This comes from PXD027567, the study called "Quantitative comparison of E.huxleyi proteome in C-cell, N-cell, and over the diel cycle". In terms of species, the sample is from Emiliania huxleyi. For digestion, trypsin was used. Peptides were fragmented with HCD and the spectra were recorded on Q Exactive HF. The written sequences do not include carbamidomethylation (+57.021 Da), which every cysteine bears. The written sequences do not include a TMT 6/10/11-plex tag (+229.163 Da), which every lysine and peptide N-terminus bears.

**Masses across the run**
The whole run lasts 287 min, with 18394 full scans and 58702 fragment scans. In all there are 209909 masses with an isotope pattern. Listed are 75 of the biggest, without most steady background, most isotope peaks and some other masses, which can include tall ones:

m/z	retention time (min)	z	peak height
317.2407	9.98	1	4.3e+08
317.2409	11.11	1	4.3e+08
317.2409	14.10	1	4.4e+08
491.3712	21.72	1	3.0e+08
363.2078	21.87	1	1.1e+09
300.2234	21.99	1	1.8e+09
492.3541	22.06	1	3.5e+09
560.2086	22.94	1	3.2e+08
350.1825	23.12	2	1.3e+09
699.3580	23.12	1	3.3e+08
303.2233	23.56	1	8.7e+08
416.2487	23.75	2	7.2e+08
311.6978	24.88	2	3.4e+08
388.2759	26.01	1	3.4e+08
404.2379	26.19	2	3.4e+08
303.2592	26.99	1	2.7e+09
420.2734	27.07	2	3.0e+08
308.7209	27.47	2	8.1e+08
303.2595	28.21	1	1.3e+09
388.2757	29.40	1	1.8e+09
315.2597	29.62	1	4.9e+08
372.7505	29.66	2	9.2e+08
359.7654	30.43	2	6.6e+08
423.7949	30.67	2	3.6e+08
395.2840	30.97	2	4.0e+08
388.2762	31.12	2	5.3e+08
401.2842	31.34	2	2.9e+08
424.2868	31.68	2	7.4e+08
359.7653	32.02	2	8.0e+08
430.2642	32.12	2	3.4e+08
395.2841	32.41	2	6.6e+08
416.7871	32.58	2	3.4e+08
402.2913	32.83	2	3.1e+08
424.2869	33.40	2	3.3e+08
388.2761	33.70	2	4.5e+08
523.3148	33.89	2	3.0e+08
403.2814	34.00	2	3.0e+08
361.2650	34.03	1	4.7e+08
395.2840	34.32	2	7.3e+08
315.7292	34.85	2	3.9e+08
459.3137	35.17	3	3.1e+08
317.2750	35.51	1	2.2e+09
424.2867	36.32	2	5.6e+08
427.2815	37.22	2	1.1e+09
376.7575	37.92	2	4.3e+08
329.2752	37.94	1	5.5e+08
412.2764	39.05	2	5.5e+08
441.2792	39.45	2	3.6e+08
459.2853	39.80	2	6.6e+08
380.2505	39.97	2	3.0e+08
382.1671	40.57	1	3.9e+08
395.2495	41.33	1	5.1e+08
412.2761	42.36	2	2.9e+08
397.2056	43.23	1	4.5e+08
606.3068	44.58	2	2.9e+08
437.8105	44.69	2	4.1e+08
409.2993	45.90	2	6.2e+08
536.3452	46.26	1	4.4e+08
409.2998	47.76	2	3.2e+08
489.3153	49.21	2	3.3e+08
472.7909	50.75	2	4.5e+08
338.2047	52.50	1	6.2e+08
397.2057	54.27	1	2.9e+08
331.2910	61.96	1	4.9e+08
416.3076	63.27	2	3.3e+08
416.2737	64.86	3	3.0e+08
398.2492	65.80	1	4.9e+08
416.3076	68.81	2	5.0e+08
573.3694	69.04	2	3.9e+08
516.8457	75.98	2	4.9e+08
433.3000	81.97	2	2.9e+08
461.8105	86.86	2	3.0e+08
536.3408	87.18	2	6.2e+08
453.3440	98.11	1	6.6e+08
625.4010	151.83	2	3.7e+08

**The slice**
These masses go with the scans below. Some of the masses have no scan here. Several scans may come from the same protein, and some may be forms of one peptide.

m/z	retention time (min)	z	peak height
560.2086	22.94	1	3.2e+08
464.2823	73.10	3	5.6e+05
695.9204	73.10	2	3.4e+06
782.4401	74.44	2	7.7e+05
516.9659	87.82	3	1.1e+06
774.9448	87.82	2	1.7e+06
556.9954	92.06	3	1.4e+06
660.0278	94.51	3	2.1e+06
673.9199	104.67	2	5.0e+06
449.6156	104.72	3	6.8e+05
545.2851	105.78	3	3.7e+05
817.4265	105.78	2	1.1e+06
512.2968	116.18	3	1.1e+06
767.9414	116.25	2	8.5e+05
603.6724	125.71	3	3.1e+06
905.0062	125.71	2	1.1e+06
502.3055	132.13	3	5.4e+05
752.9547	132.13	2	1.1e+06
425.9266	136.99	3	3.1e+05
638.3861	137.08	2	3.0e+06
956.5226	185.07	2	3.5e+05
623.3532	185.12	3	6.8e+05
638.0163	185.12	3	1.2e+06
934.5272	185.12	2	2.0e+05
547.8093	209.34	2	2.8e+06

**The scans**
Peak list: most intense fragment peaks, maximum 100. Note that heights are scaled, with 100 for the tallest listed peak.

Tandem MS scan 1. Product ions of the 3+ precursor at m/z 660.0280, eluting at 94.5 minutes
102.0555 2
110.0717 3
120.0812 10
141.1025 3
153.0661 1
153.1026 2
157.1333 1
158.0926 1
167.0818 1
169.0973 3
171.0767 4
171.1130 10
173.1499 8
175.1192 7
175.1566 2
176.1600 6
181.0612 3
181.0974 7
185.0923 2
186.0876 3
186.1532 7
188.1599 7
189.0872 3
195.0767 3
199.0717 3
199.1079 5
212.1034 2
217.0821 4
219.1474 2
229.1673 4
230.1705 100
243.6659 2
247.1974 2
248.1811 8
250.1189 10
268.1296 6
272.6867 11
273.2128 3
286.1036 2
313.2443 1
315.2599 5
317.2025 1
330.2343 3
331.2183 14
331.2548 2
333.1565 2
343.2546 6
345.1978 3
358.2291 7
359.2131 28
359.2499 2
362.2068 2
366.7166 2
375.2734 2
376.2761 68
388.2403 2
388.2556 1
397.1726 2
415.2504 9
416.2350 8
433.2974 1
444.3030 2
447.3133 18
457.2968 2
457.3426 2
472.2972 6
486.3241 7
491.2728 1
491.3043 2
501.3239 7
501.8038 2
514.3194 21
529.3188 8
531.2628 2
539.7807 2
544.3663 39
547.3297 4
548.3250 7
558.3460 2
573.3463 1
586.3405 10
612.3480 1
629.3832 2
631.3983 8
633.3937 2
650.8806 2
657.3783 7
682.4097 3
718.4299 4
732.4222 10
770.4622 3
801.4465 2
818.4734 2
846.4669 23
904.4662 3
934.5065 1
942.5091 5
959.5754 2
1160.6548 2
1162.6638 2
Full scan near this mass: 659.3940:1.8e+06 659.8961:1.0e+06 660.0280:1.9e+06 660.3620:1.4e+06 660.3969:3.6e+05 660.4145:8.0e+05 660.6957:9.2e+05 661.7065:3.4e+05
Interpretation: QGVFANPTSESSPAK (99%)
Source protein: Fructose-bisphosphatase (EHUX00137_LOCUS46392, A0A7S3X7W6)
Fragment assignments:
| m/z | ion |
|---|---|
| 376.2761 | y1 +K |
| 447.3133 | y2 +A |
| 544.3663 | y3 +P |
| 272.6867 | y3++ |
| 631.3983 | y4 +S |
| 718.4299 | y5 +S |
| 934.5065 | y7 +SE |
| 358.2291 | b1 +Q |
| 415.2504 | b2 +G |
| 514.3194 | b3 +V |
| 732.4222 | b5 +FA |
| 846.4669 | b6 +N |
| 359.2499 | y1-NH3 |
| 330.2343 | a1 |
| 486.3241 | a3 |
| 818.4734 | a6 |
| 333.1565 | int FAN |
| 102.0555 | imm(E) |
| 120.0812 | imm(F) |
| 230.1705 | tag ion |
Looks chimeric with: ELNALGDK (2+, m/z 659.39): b2 472.2972, y2 491.3043, y3 548.3250, b3 586.3405, b4 657.3783, b5 770.4622, b7 942.5091, y7 959.5754

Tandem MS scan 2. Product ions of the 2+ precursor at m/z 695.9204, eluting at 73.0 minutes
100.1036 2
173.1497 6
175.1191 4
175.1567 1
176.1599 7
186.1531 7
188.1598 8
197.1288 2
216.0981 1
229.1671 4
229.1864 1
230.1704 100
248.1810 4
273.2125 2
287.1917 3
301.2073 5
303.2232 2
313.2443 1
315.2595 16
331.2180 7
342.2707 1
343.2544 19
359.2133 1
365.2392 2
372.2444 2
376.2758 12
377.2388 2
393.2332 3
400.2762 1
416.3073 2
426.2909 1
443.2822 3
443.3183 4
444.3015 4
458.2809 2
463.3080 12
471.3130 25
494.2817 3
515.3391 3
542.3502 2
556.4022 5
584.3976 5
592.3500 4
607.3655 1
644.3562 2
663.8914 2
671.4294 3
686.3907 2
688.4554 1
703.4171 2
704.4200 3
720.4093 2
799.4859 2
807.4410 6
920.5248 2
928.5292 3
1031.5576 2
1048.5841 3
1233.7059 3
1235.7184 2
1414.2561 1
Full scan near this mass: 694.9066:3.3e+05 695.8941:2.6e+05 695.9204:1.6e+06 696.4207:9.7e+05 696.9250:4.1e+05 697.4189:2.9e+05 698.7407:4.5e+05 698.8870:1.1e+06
Interpretation: IQISQESK (99%)
Source protein: Fructose-bisphosphatase (EHUX00137_LOCUS46392, A0A7S3X7W6)
Fragment assignments:
| m/z | ion |
|---|---|
| 376.2758 | y1 +K |
| 463.3080 | y2 +S |
| 592.3500 | y3 +E |
| 720.4093 | y4 +Q |
| 807.4410 | y5 +S |
| 920.5248 | y6 +I |
| 1048.5841 | y7 +Q |
| 343.2544 | b1 +I |
| 471.3130 | b2 +Q |
| 584.3976 | b3 +I |
| 671.4294 | b4 +S |
| 799.4859 | b5 +Q |
| 928.5292 | b6 +E |
| 1031.5576 | y7-NH3 |
| 315.2595 | a1 |
| 443.3183 | a2 |
| 556.4022 | a3 |
| 230.1704 | tag ion |

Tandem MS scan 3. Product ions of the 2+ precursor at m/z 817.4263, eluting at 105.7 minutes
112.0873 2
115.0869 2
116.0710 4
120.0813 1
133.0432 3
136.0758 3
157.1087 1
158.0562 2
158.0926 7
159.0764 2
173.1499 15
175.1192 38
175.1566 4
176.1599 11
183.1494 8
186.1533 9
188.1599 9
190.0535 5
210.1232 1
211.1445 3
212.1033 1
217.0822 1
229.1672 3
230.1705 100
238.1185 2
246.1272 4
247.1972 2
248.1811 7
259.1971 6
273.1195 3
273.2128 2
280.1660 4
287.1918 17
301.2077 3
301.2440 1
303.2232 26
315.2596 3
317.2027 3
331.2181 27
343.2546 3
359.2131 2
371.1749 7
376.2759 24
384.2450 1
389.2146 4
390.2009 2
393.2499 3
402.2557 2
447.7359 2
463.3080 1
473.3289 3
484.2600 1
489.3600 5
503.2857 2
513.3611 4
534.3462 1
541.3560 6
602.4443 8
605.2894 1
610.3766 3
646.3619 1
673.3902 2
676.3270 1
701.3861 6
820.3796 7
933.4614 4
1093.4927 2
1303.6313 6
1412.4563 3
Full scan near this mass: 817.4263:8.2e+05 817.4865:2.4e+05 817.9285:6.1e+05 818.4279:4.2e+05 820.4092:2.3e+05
Interpretation: TPLCIGSASEVDR (99%)
Source protein: Fructose-bisphosphatase (EHUX00137_LOCUS46392, A0A7S3X7W6)
Fragment assignments:
| m/z | ion |
|---|---|
| 175.1192 | y1 +R |
| 389.2146 | y3 +VD |
| 605.2894 | y5 +SE |
| 676.3270 | y6 +A |
| 820.3796 | y8 +GS |
| 933.4614 | y9 +I |
| 1093.4927 | y10 +C |
| 1303.6313 | y12 +PL |
| 331.2181 | b1 +T |
| 541.3560 | b3 +PL |
| 701.3861 | b4 +C |
| 157.1087 | y1-H2O |
| 158.0926 | y1-NH3 |
| 273.1195 | y2-NH3 |
| 303.2232 | a1 |
| 513.3611 | a3 |
| 673.3902 | a4 |
| 371.1749 | int PLC |
| 484.2600 | int PLCI |
| 112.0873 | imm(R-NH3) |
| 133.0432 | imm(C(cam)) |
| 230.1705 | tag ion |

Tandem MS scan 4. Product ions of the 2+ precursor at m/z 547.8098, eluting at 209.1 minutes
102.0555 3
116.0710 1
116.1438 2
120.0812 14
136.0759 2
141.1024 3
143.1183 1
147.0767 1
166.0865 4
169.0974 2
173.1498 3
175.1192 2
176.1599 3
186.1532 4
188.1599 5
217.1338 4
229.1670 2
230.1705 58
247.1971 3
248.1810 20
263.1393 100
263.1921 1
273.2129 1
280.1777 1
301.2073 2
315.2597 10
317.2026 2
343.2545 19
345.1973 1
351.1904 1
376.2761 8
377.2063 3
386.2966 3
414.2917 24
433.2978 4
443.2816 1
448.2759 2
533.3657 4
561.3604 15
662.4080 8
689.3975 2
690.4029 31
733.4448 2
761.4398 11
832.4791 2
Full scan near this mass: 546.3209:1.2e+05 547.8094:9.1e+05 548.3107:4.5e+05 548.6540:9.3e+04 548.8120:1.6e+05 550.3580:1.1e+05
Interpretation: LAFEAAPF (99%)
Source protein: Fructose-bisphosphatase (EHUX00137_LOCUS46392, A0A7S3X7W6)
Fragment assignments:
| m/z | ion |
|---|---|
| 166.0865 | y1 +F |
| 263.1393 | y2 +P |
| 343.2545 | b1 +L |
| 414.2917 | b2 +A |
| 561.3604 | b3 +F |
| 690.4029 | b4 +E |
| 761.4398 | b5 +A |
| 832.4791 | b6 +A |
| 315.2597 | a1 |
| 386.2966 | a2 |
| 533.3657 | a3 |
| 662.4080 | a4 |
| 733.4448 | a5 |
| 141.1024 | int AP-CO |
| 169.0974 | int AP |
| 102.0555 | imm(E) |
| 120.0812 | imm(F) |
| 230.1705 | tag ion |

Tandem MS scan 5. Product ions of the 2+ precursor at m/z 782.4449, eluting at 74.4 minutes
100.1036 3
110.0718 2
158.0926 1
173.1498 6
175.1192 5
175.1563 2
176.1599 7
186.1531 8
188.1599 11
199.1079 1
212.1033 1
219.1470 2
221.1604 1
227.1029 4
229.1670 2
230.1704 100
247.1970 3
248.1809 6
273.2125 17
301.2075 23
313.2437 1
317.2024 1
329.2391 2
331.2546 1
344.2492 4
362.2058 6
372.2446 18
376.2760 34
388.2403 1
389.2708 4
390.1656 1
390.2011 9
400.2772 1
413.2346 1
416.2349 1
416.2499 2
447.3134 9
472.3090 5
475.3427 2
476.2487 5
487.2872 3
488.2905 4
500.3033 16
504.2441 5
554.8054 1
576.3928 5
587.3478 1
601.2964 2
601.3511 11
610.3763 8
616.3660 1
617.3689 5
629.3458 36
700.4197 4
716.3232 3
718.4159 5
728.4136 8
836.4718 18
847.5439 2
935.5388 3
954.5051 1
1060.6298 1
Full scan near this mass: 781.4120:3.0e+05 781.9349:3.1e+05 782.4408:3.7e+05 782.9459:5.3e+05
Interpretation: AAQEVPEYAK (99%)
Source protein: a variant or close relative of Fructose-bisphosphatase (EHUX00137_LOCUS46392, A0A7S3X7W6)
Fragment assignments:
| m/z | ion |
|---|---|
| 376.2760 | y1 +K |
| 447.3134 | y2 +A |
| 610.3763 | y3 +Y |
| 836.4718 | y5 +PE |
| 935.5388 | y6 +V |
| 301.2075 | b1 +A |
| 372.2446 | b2 +A |
| 500.3033 | b3 +Q |
| 629.3458 | b4 +E |
| 728.4136 | b5 +V |
| 954.5051 | b7 +PE |
| 273.2125 | a1 |
| 344.2492 | a2 |
| 472.3090 | a3 |
| 601.3511 | a4 |
| 700.4197 | a5 |
| 199.1079 | int PE-CO |
| 227.1029 | int PE |
| 390.1656 | int PEY |
| 230.1704 | tag ion |

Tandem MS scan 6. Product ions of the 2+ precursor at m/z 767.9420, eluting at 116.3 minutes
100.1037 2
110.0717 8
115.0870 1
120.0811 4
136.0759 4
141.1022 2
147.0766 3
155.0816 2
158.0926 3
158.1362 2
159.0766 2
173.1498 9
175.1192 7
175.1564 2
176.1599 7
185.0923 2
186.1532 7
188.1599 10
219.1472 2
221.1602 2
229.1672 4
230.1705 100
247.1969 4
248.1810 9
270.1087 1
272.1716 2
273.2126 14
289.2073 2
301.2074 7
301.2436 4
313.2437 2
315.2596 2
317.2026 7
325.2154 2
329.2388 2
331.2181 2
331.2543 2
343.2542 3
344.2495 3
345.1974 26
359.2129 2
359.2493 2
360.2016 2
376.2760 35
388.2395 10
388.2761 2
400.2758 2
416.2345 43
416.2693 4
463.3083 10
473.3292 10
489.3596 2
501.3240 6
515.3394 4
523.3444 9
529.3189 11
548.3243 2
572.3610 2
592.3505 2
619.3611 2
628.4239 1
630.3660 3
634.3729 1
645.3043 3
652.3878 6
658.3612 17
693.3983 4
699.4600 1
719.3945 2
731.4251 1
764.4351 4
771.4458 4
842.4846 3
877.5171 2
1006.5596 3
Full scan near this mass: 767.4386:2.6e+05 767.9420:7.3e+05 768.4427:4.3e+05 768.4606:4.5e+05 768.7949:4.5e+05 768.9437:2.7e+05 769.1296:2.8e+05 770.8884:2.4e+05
Interpretation: DAIEIATESK (99%)
Source protein: a variant or close relative of Fructose-bisphosphatase (EHUX00137_LOCUS46392, A0A7S3X7W6)
Fragment assignments:
| m/z | ion |
|---|---|
| 376.2760 | y1 +K |
| 463.3083 | y2 +S |
| 592.3505 | y3 +E |
| 693.3983 | y4 +T |
| 764.4351 | y5 +A |
| 877.5171 | y6 +I |
| 1006.5596 | y7 +E |
| 345.1974 | b1 +D |
| 416.2345 | b2 +A |
| 529.3189 | b3 +I |
| 658.3612 | b4 +E |
| 771.4458 | b5 +I |
| 842.4846 | b6 +A |
| 359.2493 | y1-NH3 |
| 317.2026 | a1 |
| 388.2395 | a2 |
| 501.3240 | a3 |
| 630.3660 | a4 |
| 230.1705 | tag ion |

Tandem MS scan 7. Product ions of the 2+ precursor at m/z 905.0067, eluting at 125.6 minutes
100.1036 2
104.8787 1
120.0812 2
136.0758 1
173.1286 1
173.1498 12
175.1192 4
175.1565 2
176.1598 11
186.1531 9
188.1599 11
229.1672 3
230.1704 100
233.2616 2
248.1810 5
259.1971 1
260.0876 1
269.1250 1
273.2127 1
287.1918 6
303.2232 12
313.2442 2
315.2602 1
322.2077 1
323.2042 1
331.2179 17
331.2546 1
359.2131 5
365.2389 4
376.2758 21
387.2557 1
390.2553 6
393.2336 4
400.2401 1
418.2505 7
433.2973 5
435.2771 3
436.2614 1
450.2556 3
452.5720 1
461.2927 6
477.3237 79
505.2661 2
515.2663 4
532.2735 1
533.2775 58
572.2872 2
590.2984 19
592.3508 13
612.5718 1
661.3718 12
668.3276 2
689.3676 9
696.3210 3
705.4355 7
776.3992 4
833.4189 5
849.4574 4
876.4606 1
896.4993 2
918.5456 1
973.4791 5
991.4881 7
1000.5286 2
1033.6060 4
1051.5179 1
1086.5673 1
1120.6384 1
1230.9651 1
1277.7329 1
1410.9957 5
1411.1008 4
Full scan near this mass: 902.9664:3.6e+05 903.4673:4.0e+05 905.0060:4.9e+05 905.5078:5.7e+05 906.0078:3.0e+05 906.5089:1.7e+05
Interpretation: TSDGVSGASILDTK (99%)
Source protein: Fructose-bisphosphatase (EHUX00137_LOCUS46392, A0A7S3X7W6)
Fragment assignments:
| m/z | ion |
|---|---|
| 376.2758 | y1 +K |
| 477.3237 | y2 +T |
| 592.3508 | y3 +D |
| 705.4355 | y4 +L |
| 1033.6060 | y8 |
| 1120.6384 | y9 +S |
| 331.2179 | b1 +T |
| 418.2505 | b2 +S |
| 533.2775 | b3 +D |
| 590.2984 | b4 +G |
| 689.3676 | b5 +V |
| 776.3992 | b6 +S |
| 833.4189 | b7 +G |
| 991.4881 | b9 +AS |
| 400.2401 | b2-H2O |
| 515.2663 | b3-H2O |
| 572.2872 | b4-H2O |
| 973.4791 | b9-H2O |
| 1086.5673 | b10-H2O |
| 303.2232 | a1 |
| 390.2553 | a2 |
| 661.3718 | a5 |
| 896.4993 | precursor-NH3++ |
| 260.0876 | int SDG |
| 230.1704 | tag ion |

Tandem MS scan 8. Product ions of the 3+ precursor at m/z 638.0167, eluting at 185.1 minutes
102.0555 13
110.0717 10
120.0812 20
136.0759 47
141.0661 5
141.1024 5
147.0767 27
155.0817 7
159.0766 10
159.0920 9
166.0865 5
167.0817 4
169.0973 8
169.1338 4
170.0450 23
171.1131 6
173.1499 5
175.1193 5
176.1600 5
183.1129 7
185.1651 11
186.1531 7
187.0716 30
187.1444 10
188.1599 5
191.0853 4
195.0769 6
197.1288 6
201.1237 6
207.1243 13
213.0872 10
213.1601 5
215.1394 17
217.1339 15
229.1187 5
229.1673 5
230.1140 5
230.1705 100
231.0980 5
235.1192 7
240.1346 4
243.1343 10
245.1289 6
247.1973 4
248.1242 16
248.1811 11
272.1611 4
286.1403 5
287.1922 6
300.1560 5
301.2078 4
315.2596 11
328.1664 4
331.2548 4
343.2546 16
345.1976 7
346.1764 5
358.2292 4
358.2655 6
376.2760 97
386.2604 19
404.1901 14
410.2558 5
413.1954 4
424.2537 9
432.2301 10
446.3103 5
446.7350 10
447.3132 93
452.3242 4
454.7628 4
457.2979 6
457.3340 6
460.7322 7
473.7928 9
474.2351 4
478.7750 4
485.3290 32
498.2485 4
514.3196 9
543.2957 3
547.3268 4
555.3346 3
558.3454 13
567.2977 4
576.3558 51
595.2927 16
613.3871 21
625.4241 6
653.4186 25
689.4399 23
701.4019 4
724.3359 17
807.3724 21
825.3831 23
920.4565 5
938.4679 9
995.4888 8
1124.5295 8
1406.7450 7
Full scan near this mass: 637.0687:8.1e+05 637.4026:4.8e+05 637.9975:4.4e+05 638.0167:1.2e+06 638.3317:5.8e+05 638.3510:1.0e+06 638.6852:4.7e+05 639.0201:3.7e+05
Interpretation: DSYETLGEVLEAK (99%)
Source protein: a variant or close relative of Fructose-bisphosphatase (EHUX00137_LOCUS46392, A0A7S3X7W6)
Fragment assignments:
| m/z | ion |
|---|---|
| 376.2760 | y1 +K |
| 447.3132 | y2 +A |
| 576.3558 | y3 +E |
| 689.4399 | y4 +L |
| 345.1976 | b1 +D |
| 432.2301 | b2 +S |
| 595.2927 | b3 +Y |
| 724.3359 | b4 +E |
| 825.3831 | b5 +T |
| 938.4679 | b6 +L |
| 995.4888 | b7 +G |
| 1124.5295 | b8 +E |
| 358.2655 | y1-H2O |
| 558.3454 | y3-H2O |
| 807.3724 | b5-H2O |
| 920.4565 | b6-H2O |
| 567.2977 | a3 |
| 272.1611 | int TLG |
| 286.1403 | int GEV |
| 300.1560 | int LGE |
| 102.0555 | imm(E) |
| 136.0759 | imm(Y) |
| 230.1705 | tag ion |

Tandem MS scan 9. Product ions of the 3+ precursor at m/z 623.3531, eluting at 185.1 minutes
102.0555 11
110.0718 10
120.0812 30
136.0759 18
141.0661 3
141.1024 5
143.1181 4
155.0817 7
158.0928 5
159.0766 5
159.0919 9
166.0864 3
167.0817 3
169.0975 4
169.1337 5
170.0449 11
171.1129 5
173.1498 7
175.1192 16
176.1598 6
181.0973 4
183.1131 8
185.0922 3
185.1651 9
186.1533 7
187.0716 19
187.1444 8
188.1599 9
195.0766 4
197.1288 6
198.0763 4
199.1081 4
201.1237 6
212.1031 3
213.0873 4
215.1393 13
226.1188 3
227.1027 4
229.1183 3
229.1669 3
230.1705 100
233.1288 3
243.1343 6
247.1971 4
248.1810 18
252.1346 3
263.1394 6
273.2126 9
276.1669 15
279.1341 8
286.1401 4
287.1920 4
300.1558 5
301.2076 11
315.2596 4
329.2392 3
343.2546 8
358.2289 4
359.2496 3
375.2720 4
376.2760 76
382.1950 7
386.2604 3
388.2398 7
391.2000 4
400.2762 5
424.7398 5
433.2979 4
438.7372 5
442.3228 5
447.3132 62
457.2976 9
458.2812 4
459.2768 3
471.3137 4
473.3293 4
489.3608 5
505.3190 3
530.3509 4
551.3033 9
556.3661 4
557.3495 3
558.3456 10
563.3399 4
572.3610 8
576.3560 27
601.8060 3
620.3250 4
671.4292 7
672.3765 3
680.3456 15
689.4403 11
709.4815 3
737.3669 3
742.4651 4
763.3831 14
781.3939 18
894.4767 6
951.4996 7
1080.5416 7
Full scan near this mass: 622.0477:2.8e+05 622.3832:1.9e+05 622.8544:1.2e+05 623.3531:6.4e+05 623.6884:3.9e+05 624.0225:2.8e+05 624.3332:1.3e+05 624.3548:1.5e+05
Interpretation: ASYETLGEVLEAK (99%)
Source protein: Fructose-bisphosphatase (EHUX00137_LOCUS46392, A0A7S3X7W6)
Fragment assignments:
| m/z | ion |
|---|---|
| 376.2760 | y1 +K |
| 447.3132 | y2 +A |
| 576.3560 | y3 +E |
| 689.4403 | y4 +L |
| 459.2768 | y6++ +EV |
| 301.2076 | b1 +A |
| 388.2398 | b2 +S |
| 551.3033 | b3 +Y |
| 680.3456 | b4 +E |
| 781.3939 | b5 +T |
| 894.4767 | b6 +L |
| 951.4996 | b7 +G |
| 1080.5416 | b8 +E |
| 359.2496 | y1-NH3 |
| 558.3456 | y3-H2O |
| 671.4292 | y4-H2O |
| 763.3831 | b5-H2O |
| 273.2126 | a1 |
| 286.1401 | int GEV |
| 300.1558 | int LGE |
| 102.0555 | imm(E) |
| 136.0759 | imm(Y) |
| 230.1705 | tag ion |

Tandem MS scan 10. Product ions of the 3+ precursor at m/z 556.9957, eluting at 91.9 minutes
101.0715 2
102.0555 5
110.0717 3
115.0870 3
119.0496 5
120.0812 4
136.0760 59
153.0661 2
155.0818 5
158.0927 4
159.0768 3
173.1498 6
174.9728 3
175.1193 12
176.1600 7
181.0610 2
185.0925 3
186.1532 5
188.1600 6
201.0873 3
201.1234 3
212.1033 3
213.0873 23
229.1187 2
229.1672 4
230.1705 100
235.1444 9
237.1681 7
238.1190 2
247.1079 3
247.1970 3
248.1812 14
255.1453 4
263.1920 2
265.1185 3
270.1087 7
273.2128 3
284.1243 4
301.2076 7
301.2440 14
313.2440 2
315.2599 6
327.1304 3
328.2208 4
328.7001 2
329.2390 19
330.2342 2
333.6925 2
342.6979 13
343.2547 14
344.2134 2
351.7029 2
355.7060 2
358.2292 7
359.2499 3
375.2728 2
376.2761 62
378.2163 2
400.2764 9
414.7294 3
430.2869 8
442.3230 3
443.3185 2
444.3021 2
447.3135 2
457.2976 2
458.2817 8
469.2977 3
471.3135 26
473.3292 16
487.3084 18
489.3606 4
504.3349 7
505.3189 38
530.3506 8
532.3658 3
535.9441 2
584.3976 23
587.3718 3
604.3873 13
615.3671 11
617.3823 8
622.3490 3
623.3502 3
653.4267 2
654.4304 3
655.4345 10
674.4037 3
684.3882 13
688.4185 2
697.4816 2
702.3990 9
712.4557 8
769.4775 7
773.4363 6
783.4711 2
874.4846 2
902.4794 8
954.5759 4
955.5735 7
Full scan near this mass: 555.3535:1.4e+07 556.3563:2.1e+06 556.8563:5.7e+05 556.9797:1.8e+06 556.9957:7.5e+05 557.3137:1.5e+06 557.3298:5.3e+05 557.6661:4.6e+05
Interpretation: AVALAGGPDASGPK (99%)
Source protein: Thioredoxin (EMIHUDRAFT_466974, R1DRS2)
Fragment assignments:
| m/z | ion |
|---|---|
| 376.2761 | y1 +K |
| 473.3292 | y2 +P |
| 237.1681 | y2++ |
| 530.3506 | y3 +G |
| 617.3823 | y4 +S |
| 688.4185 | y5 +A |
| 301.2076 | b1 +A |
| 400.2764 | b2 +V |
| 471.3135 | b3 +A |
| 584.3976 | b4 +L |
| 655.4345 | b5 +A |
| 712.4557 | b6 +G |
| 769.4775 | b7 +G |
| 359.2499 | y1-NH3 |
| 273.2128 | a1 |
| 443.3185 | a3 |
| 212.1033 | int GGP |
| 270.1087 | int GPD |
| 284.1243 | int PDA |
| 327.1304 | int GGPD |
| 230.1705 | tag ion |

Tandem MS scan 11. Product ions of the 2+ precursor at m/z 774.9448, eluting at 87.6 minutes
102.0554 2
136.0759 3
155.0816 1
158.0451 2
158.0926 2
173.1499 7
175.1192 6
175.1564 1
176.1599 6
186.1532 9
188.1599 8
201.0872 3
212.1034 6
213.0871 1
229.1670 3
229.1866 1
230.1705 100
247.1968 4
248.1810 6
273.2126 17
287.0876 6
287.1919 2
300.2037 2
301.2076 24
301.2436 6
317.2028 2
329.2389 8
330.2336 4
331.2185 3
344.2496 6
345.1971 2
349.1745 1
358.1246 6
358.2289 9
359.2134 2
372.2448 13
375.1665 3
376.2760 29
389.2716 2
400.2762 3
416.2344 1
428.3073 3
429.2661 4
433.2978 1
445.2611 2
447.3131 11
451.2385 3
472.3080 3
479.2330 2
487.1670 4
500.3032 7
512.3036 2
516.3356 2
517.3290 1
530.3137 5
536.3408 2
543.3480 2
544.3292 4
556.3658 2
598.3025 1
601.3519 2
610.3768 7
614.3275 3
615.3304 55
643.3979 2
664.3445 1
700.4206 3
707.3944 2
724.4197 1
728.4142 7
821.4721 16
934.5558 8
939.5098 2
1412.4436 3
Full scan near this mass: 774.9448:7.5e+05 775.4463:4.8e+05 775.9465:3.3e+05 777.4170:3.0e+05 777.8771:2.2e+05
Interpretation: AAQDLPNYAK (99%)
Source protein: Fructose-bisphosphatase (EHUX00137_LOCUS46392, A0A7S3X7W6)
Fragment assignments:
| m/z | ion |
|---|---|
| 376.2760 | y1 +K |
| 447.3131 | y2 +A |
| 610.3768 | y3 +Y |
| 724.4197 | y4 +N |
| 821.4721 | y5 +P |
| 934.5558 | y6 +L |
| 301.2076 | b1 +A |
| 372.2448 | b2 +A |
| 500.3032 | b3 +Q |
| 615.3304 | b4 +D |
| 728.4142 | b5 +L |
| 939.5098 | b7 +PN |
| 707.3944 | y4-NH3 |
| 598.3025 | b4-NH3 |
| 273.2126 | a1 |
| 344.2496 | a2 |
| 472.3080 | a3 |
| 700.4206 | a5 |
| 212.1034 | int PN |
| 375.1665 | int PNY |
| 136.0759 | imm(Y) |
| 230.1705 | tag ion |

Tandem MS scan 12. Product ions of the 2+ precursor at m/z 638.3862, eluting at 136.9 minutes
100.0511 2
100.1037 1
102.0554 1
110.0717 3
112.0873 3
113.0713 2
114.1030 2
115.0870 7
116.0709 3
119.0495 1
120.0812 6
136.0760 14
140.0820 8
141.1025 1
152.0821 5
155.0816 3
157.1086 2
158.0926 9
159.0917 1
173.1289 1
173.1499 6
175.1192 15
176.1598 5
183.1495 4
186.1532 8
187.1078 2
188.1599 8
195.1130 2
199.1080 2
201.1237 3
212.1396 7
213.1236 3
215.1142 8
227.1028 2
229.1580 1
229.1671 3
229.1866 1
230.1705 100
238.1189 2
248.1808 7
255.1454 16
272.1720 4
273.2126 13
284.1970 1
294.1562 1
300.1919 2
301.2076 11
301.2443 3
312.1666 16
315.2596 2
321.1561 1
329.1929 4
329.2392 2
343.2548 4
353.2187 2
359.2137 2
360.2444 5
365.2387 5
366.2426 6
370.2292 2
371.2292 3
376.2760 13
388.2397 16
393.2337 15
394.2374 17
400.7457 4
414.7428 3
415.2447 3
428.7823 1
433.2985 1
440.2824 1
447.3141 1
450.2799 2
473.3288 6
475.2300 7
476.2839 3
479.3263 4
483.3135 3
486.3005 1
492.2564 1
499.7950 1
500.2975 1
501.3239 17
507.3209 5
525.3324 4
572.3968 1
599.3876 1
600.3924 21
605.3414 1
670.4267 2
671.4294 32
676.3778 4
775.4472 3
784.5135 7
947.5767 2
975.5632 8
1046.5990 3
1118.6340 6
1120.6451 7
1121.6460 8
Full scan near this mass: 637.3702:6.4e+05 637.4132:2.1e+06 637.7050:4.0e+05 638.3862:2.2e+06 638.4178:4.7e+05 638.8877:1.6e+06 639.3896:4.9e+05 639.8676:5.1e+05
Interpretation: ASLVALYGPR (99%)
Source protein: Fructose-bisphosphatase (EHUX00137_LOCUS46392, A0A7S3X7W6)
Fragment assignments:
| m/z | ion |
|---|---|
| 175.1192 | y1 +R |
| 272.1720 | y2 +P |
| 329.1929 | y3 +G |
| 492.2564 | y4 +Y |
| 605.3414 | y5 +L |
| 676.3778 | y6 +A |
| 775.4472 | y7 +V |
| 975.5632 | y9 +SL |
| 301.2076 | b1 +A |
| 388.2397 | b2 +S |
| 501.3239 | b3 +L |
| 600.3924 | b4 +V |
| 671.4294 | b5 +A |
| 784.5135 | b6 +L |
| 947.5767 | b7 +Y |
| 157.1086 | y1-H2O |
| 158.0926 | y1-NH3 |
| 255.1454 | y2-NH3 |
| 312.1666 | y3-NH3 |
| 475.2300 | y4-NH3 |
| 370.2292 | b2-H2O |
| 483.3135 | b3-H2O |
| 273.2126 | a1 |
| 360.2444 | a2 |
| 473.3288 | a3 |
| 572.3968 | a4 |
| 284.1970 | int LVA |
| 300.1919 | int SLV |
| 371.2292 | int SLVA |
| 112.0873 | imm(R-NH3) |
| 136.0760 | imm(Y) |
| 230.1705 | tag ion |

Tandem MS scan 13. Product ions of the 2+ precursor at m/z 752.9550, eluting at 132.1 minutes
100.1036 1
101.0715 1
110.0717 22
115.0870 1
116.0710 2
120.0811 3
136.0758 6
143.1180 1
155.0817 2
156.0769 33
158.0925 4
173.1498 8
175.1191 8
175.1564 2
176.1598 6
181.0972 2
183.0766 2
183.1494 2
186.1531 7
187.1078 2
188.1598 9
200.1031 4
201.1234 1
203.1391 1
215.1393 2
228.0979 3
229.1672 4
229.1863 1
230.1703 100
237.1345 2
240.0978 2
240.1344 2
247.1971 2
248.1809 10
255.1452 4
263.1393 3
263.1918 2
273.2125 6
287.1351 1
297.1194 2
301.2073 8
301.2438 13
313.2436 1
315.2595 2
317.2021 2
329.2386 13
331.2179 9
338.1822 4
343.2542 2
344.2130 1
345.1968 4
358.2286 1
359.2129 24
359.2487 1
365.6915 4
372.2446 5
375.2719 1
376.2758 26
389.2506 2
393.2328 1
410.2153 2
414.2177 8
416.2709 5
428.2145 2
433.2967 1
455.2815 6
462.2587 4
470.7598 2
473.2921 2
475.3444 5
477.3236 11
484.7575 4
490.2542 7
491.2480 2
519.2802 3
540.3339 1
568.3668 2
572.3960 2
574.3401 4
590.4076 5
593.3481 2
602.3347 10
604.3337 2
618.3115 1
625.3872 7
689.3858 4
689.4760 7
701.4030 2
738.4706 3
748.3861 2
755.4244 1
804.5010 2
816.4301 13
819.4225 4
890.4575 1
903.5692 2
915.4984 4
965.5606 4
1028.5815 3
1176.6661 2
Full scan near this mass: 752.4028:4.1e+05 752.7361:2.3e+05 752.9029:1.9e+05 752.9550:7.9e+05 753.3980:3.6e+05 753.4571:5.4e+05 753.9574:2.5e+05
Interpretation: VSGEVDVLTK (99%)
Source protein: Signal peptidase complex catalytic subunit SEC11 (EMIHUDRAFT_315879, R1CEW6)
Fragment assignments:
| m/z | ion |
|---|---|
| 376.2758 | y1 +K |
| 477.3236 | y2 +T |
| 590.4076 | y3 +L |
| 689.4760 | y4 +V |
| 804.5010 | y5 +D |
| 903.5692 | y6 +V |
| 1176.6661 | y9 +SGE |
| 329.2386 | b1 +V |
| 416.2709 | b2 +S |
| 473.2921 | b3 +G |
| 602.3347 | b4 +E |
| 701.4030 | b5 +V |
| 816.4301 | b6 +D |
| 915.4984 | b7 +V |
| 1028.5815 | b8 +L |
| 359.2487 | y1-NH3 |
| 572.3960 | y3-H2O |
| 455.2815 | b3-H2O |
| 301.2438 | a1 |
| 574.3401 | a4 |
| 230.1703 | tag ion |

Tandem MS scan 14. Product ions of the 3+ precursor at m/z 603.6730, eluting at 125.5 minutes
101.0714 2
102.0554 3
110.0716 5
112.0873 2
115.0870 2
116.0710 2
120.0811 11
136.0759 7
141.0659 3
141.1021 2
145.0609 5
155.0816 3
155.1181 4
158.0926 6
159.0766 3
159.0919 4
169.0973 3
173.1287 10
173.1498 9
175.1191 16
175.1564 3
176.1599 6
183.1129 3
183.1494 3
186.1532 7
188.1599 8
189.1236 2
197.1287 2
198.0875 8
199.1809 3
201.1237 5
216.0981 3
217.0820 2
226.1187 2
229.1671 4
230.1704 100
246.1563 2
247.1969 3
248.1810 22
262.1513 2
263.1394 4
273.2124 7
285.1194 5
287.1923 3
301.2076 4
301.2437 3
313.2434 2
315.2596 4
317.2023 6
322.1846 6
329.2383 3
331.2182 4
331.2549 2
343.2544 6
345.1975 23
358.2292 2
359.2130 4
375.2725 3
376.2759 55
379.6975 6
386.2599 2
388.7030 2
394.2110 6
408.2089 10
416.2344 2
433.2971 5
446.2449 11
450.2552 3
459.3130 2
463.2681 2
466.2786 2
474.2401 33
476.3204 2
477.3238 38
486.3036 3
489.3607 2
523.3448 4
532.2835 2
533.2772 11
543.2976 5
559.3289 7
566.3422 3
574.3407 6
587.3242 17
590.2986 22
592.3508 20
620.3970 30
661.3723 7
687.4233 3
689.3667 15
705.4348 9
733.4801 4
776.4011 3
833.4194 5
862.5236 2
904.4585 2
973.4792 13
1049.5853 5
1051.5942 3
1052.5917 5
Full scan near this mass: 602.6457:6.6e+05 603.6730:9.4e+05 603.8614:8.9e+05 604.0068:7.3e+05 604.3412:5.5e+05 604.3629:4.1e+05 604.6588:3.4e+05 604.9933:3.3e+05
The same neutral mass as scan 7, in a different charge state and at about the same time. The peaks in common include scan 7's b4, b5, b6, b7, y1, y2, y3 and y4.
Interpretation: TSDGVSGASILDTK (99%)
Source protein: Fructose-bisphosphatase (EHUX00137_LOCUS46392, A0A7S3X7W6)
Fragment assignments:
| m/z | ion |
|---|---|
| 376.2759 | y1 +K |
| 477.3238 | y2 +T |
| 592.3508 | y3 +D |
| 705.4348 | y4 +L |
| 331.2182 | b1 +T |
| 533.2772 | b3 +SD |
| 590.2986 | b4 +G |
| 689.3667 | b5 +V |
| 776.4011 | b6 +S |
| 833.4194 | b7 +G |
| 904.4585 | b8 +A |
| 459.3130 | y2-H2O |
| 574.3407 | y3-H2O |
| 687.4233 | y4-H2O |
| 973.4792 | b9-H2O |
| 661.3723 | a5 |
| 198.0875 | int SGA-H2O |
| 216.0981 | int SGA |
| 230.1704 | tag ion |

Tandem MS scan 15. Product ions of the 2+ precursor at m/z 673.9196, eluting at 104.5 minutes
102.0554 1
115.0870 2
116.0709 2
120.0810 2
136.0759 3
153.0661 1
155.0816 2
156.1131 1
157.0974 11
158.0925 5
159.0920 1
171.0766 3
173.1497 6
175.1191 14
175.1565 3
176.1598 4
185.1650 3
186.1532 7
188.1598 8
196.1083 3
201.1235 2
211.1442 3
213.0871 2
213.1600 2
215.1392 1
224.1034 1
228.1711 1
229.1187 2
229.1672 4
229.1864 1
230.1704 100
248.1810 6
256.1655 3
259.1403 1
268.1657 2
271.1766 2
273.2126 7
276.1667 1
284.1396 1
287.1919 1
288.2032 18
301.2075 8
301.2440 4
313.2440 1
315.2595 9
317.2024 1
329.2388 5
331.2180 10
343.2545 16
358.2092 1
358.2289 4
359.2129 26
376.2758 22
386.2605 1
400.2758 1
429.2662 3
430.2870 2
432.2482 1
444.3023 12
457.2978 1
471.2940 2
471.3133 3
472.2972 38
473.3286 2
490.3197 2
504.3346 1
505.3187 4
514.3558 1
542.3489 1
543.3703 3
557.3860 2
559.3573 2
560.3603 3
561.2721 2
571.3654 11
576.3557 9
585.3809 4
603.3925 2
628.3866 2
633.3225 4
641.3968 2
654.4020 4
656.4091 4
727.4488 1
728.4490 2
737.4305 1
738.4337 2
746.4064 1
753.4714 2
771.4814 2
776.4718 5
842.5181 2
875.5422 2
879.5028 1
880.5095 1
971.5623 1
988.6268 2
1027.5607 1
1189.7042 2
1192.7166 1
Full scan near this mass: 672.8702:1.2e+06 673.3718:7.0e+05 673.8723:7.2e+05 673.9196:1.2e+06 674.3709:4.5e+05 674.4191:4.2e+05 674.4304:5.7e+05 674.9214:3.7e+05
Interpretation: ELVTVAEK (98%)
Source protein: Fructose-bisphosphatase (EHUX00137_LOCUS46392, A0A7S3X7W6)
Fragment assignments:
| m/z | ion |
|---|---|
| 376.2758 | y1 +K |
| 505.3187 | y2 +E |
| 576.3557 | y3 +A |
| 776.4718 | y5 +TV |
| 875.5422 | y6 +V |
| 988.6268 | y7 +L |
| 359.2129 | b1 +E |
| 472.2972 | b2 +L |
| 571.3654 | b3 +V |
| 771.4814 | b5 +TV |
| 842.5181 | b6 +A |
| 971.5623 | b7 +E |
| 429.2662 | y6-H2O++ |
| 654.4020 | b4-H2O |
| 753.4714 | b5-H2O |
| 331.2180 | a1 |
| 444.3023 | a2 |
| 543.3703 | a3 |
| 102.0554 | imm(E) |
| 230.1704 | tag ion |

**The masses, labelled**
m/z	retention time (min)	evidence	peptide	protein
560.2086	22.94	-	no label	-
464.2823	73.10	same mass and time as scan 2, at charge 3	IQISQESK	Fructose-bisphosphatase (A0A7S3X7W6)
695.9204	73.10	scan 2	IQISQESK	Fructose-bisphosphatase (A0A7S3X7W6)
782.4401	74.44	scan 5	AAQEVPEYAK	a variant or close relative of Fructose-bisphosphatase (A0A7S3X7W6)
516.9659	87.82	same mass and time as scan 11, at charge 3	AAQDLPNYAK	Fructose-bisphosphatase (A0A7S3X7W6)
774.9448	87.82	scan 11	AAQDLPNYAK	Fructose-bisphosphatase (A0A7S3X7W6)
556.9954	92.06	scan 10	AVALAGGPDASGPK	Thioredoxin (R1DRS2)
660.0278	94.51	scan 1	QGVFANPTSESSPAK	Fructose-bisphosphatase (A0A7S3X7W6)
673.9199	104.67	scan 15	ELVTVAEK	Fructose-bisphosphatase (A0A7S3X7W6)
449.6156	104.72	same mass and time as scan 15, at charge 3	ELVTVAEK	Fructose-bisphosphatase (A0A7S3X7W6)
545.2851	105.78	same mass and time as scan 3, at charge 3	TPLCIGSASEVDR	Fructose-bisphosphatase (A0A7S3X7W6)
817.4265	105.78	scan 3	TPLCIGSASEVDR	Fructose-bisphosphatase (A0A7S3X7W6)
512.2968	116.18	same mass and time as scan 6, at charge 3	DAIEIATESK	a variant or close relative of Fructose-bisphosphatase (A0A7S3X7W6)
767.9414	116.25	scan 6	DAIEIATESK	a variant or close relative of Fructose-bisphosphatase (A0A7S3X7W6)
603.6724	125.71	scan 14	TSDGVSGASILDTK	Fructose-bisphosphatase (A0A7S3X7W6)
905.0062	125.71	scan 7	TSDGVSGASILDTK	Fructose-bisphosphatase (A0A7S3X7W6)
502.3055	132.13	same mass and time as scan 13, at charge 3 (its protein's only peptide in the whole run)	VSGEVDVLTK	Signal peptidase complex catalytic subunit SEC11 (R1CEW6) (rests on one peptide)
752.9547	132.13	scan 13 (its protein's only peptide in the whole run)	VSGEVDVLTK	Signal peptidase complex catalytic subunit SEC11 (R1CEW6) (rests on one peptide)
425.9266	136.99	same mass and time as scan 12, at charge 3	ASLVALYGPR	Fructose-bisphosphatase (A0A7S3X7W6)
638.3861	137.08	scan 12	ASLVALYGPR	Fructose-bisphosphatase (A0A7S3X7W6)
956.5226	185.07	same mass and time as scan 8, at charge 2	DSYETLGEVLEAK	a variant or close relative of Fructose-bisphosphatase (A0A7S3X7W6)
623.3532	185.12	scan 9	ASYETLGEVLEAK	Fructose-bisphosphatase (A0A7S3X7W6)
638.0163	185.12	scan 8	DSYETLGEVLEAK	a variant or close relative of Fructose-bisphosphatase (A0A7S3X7W6)
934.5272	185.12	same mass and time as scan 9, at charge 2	ASYETLGEVLEAK	Fructose-bisphosphatase (A0A7S3X7W6)
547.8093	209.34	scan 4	LAFEAAPF	Fructose-bisphosphatase (A0A7S3X7W6)

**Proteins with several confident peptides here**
- Scans 1, 2, 3, 4, 5, 6, 7, 8, 9, 11, 12, 14 and 15: 12 peptides of Fructose-bisphosphatase (EHUX00137_LOCUS46392, A0A7S3X7W6) or of its close relatives.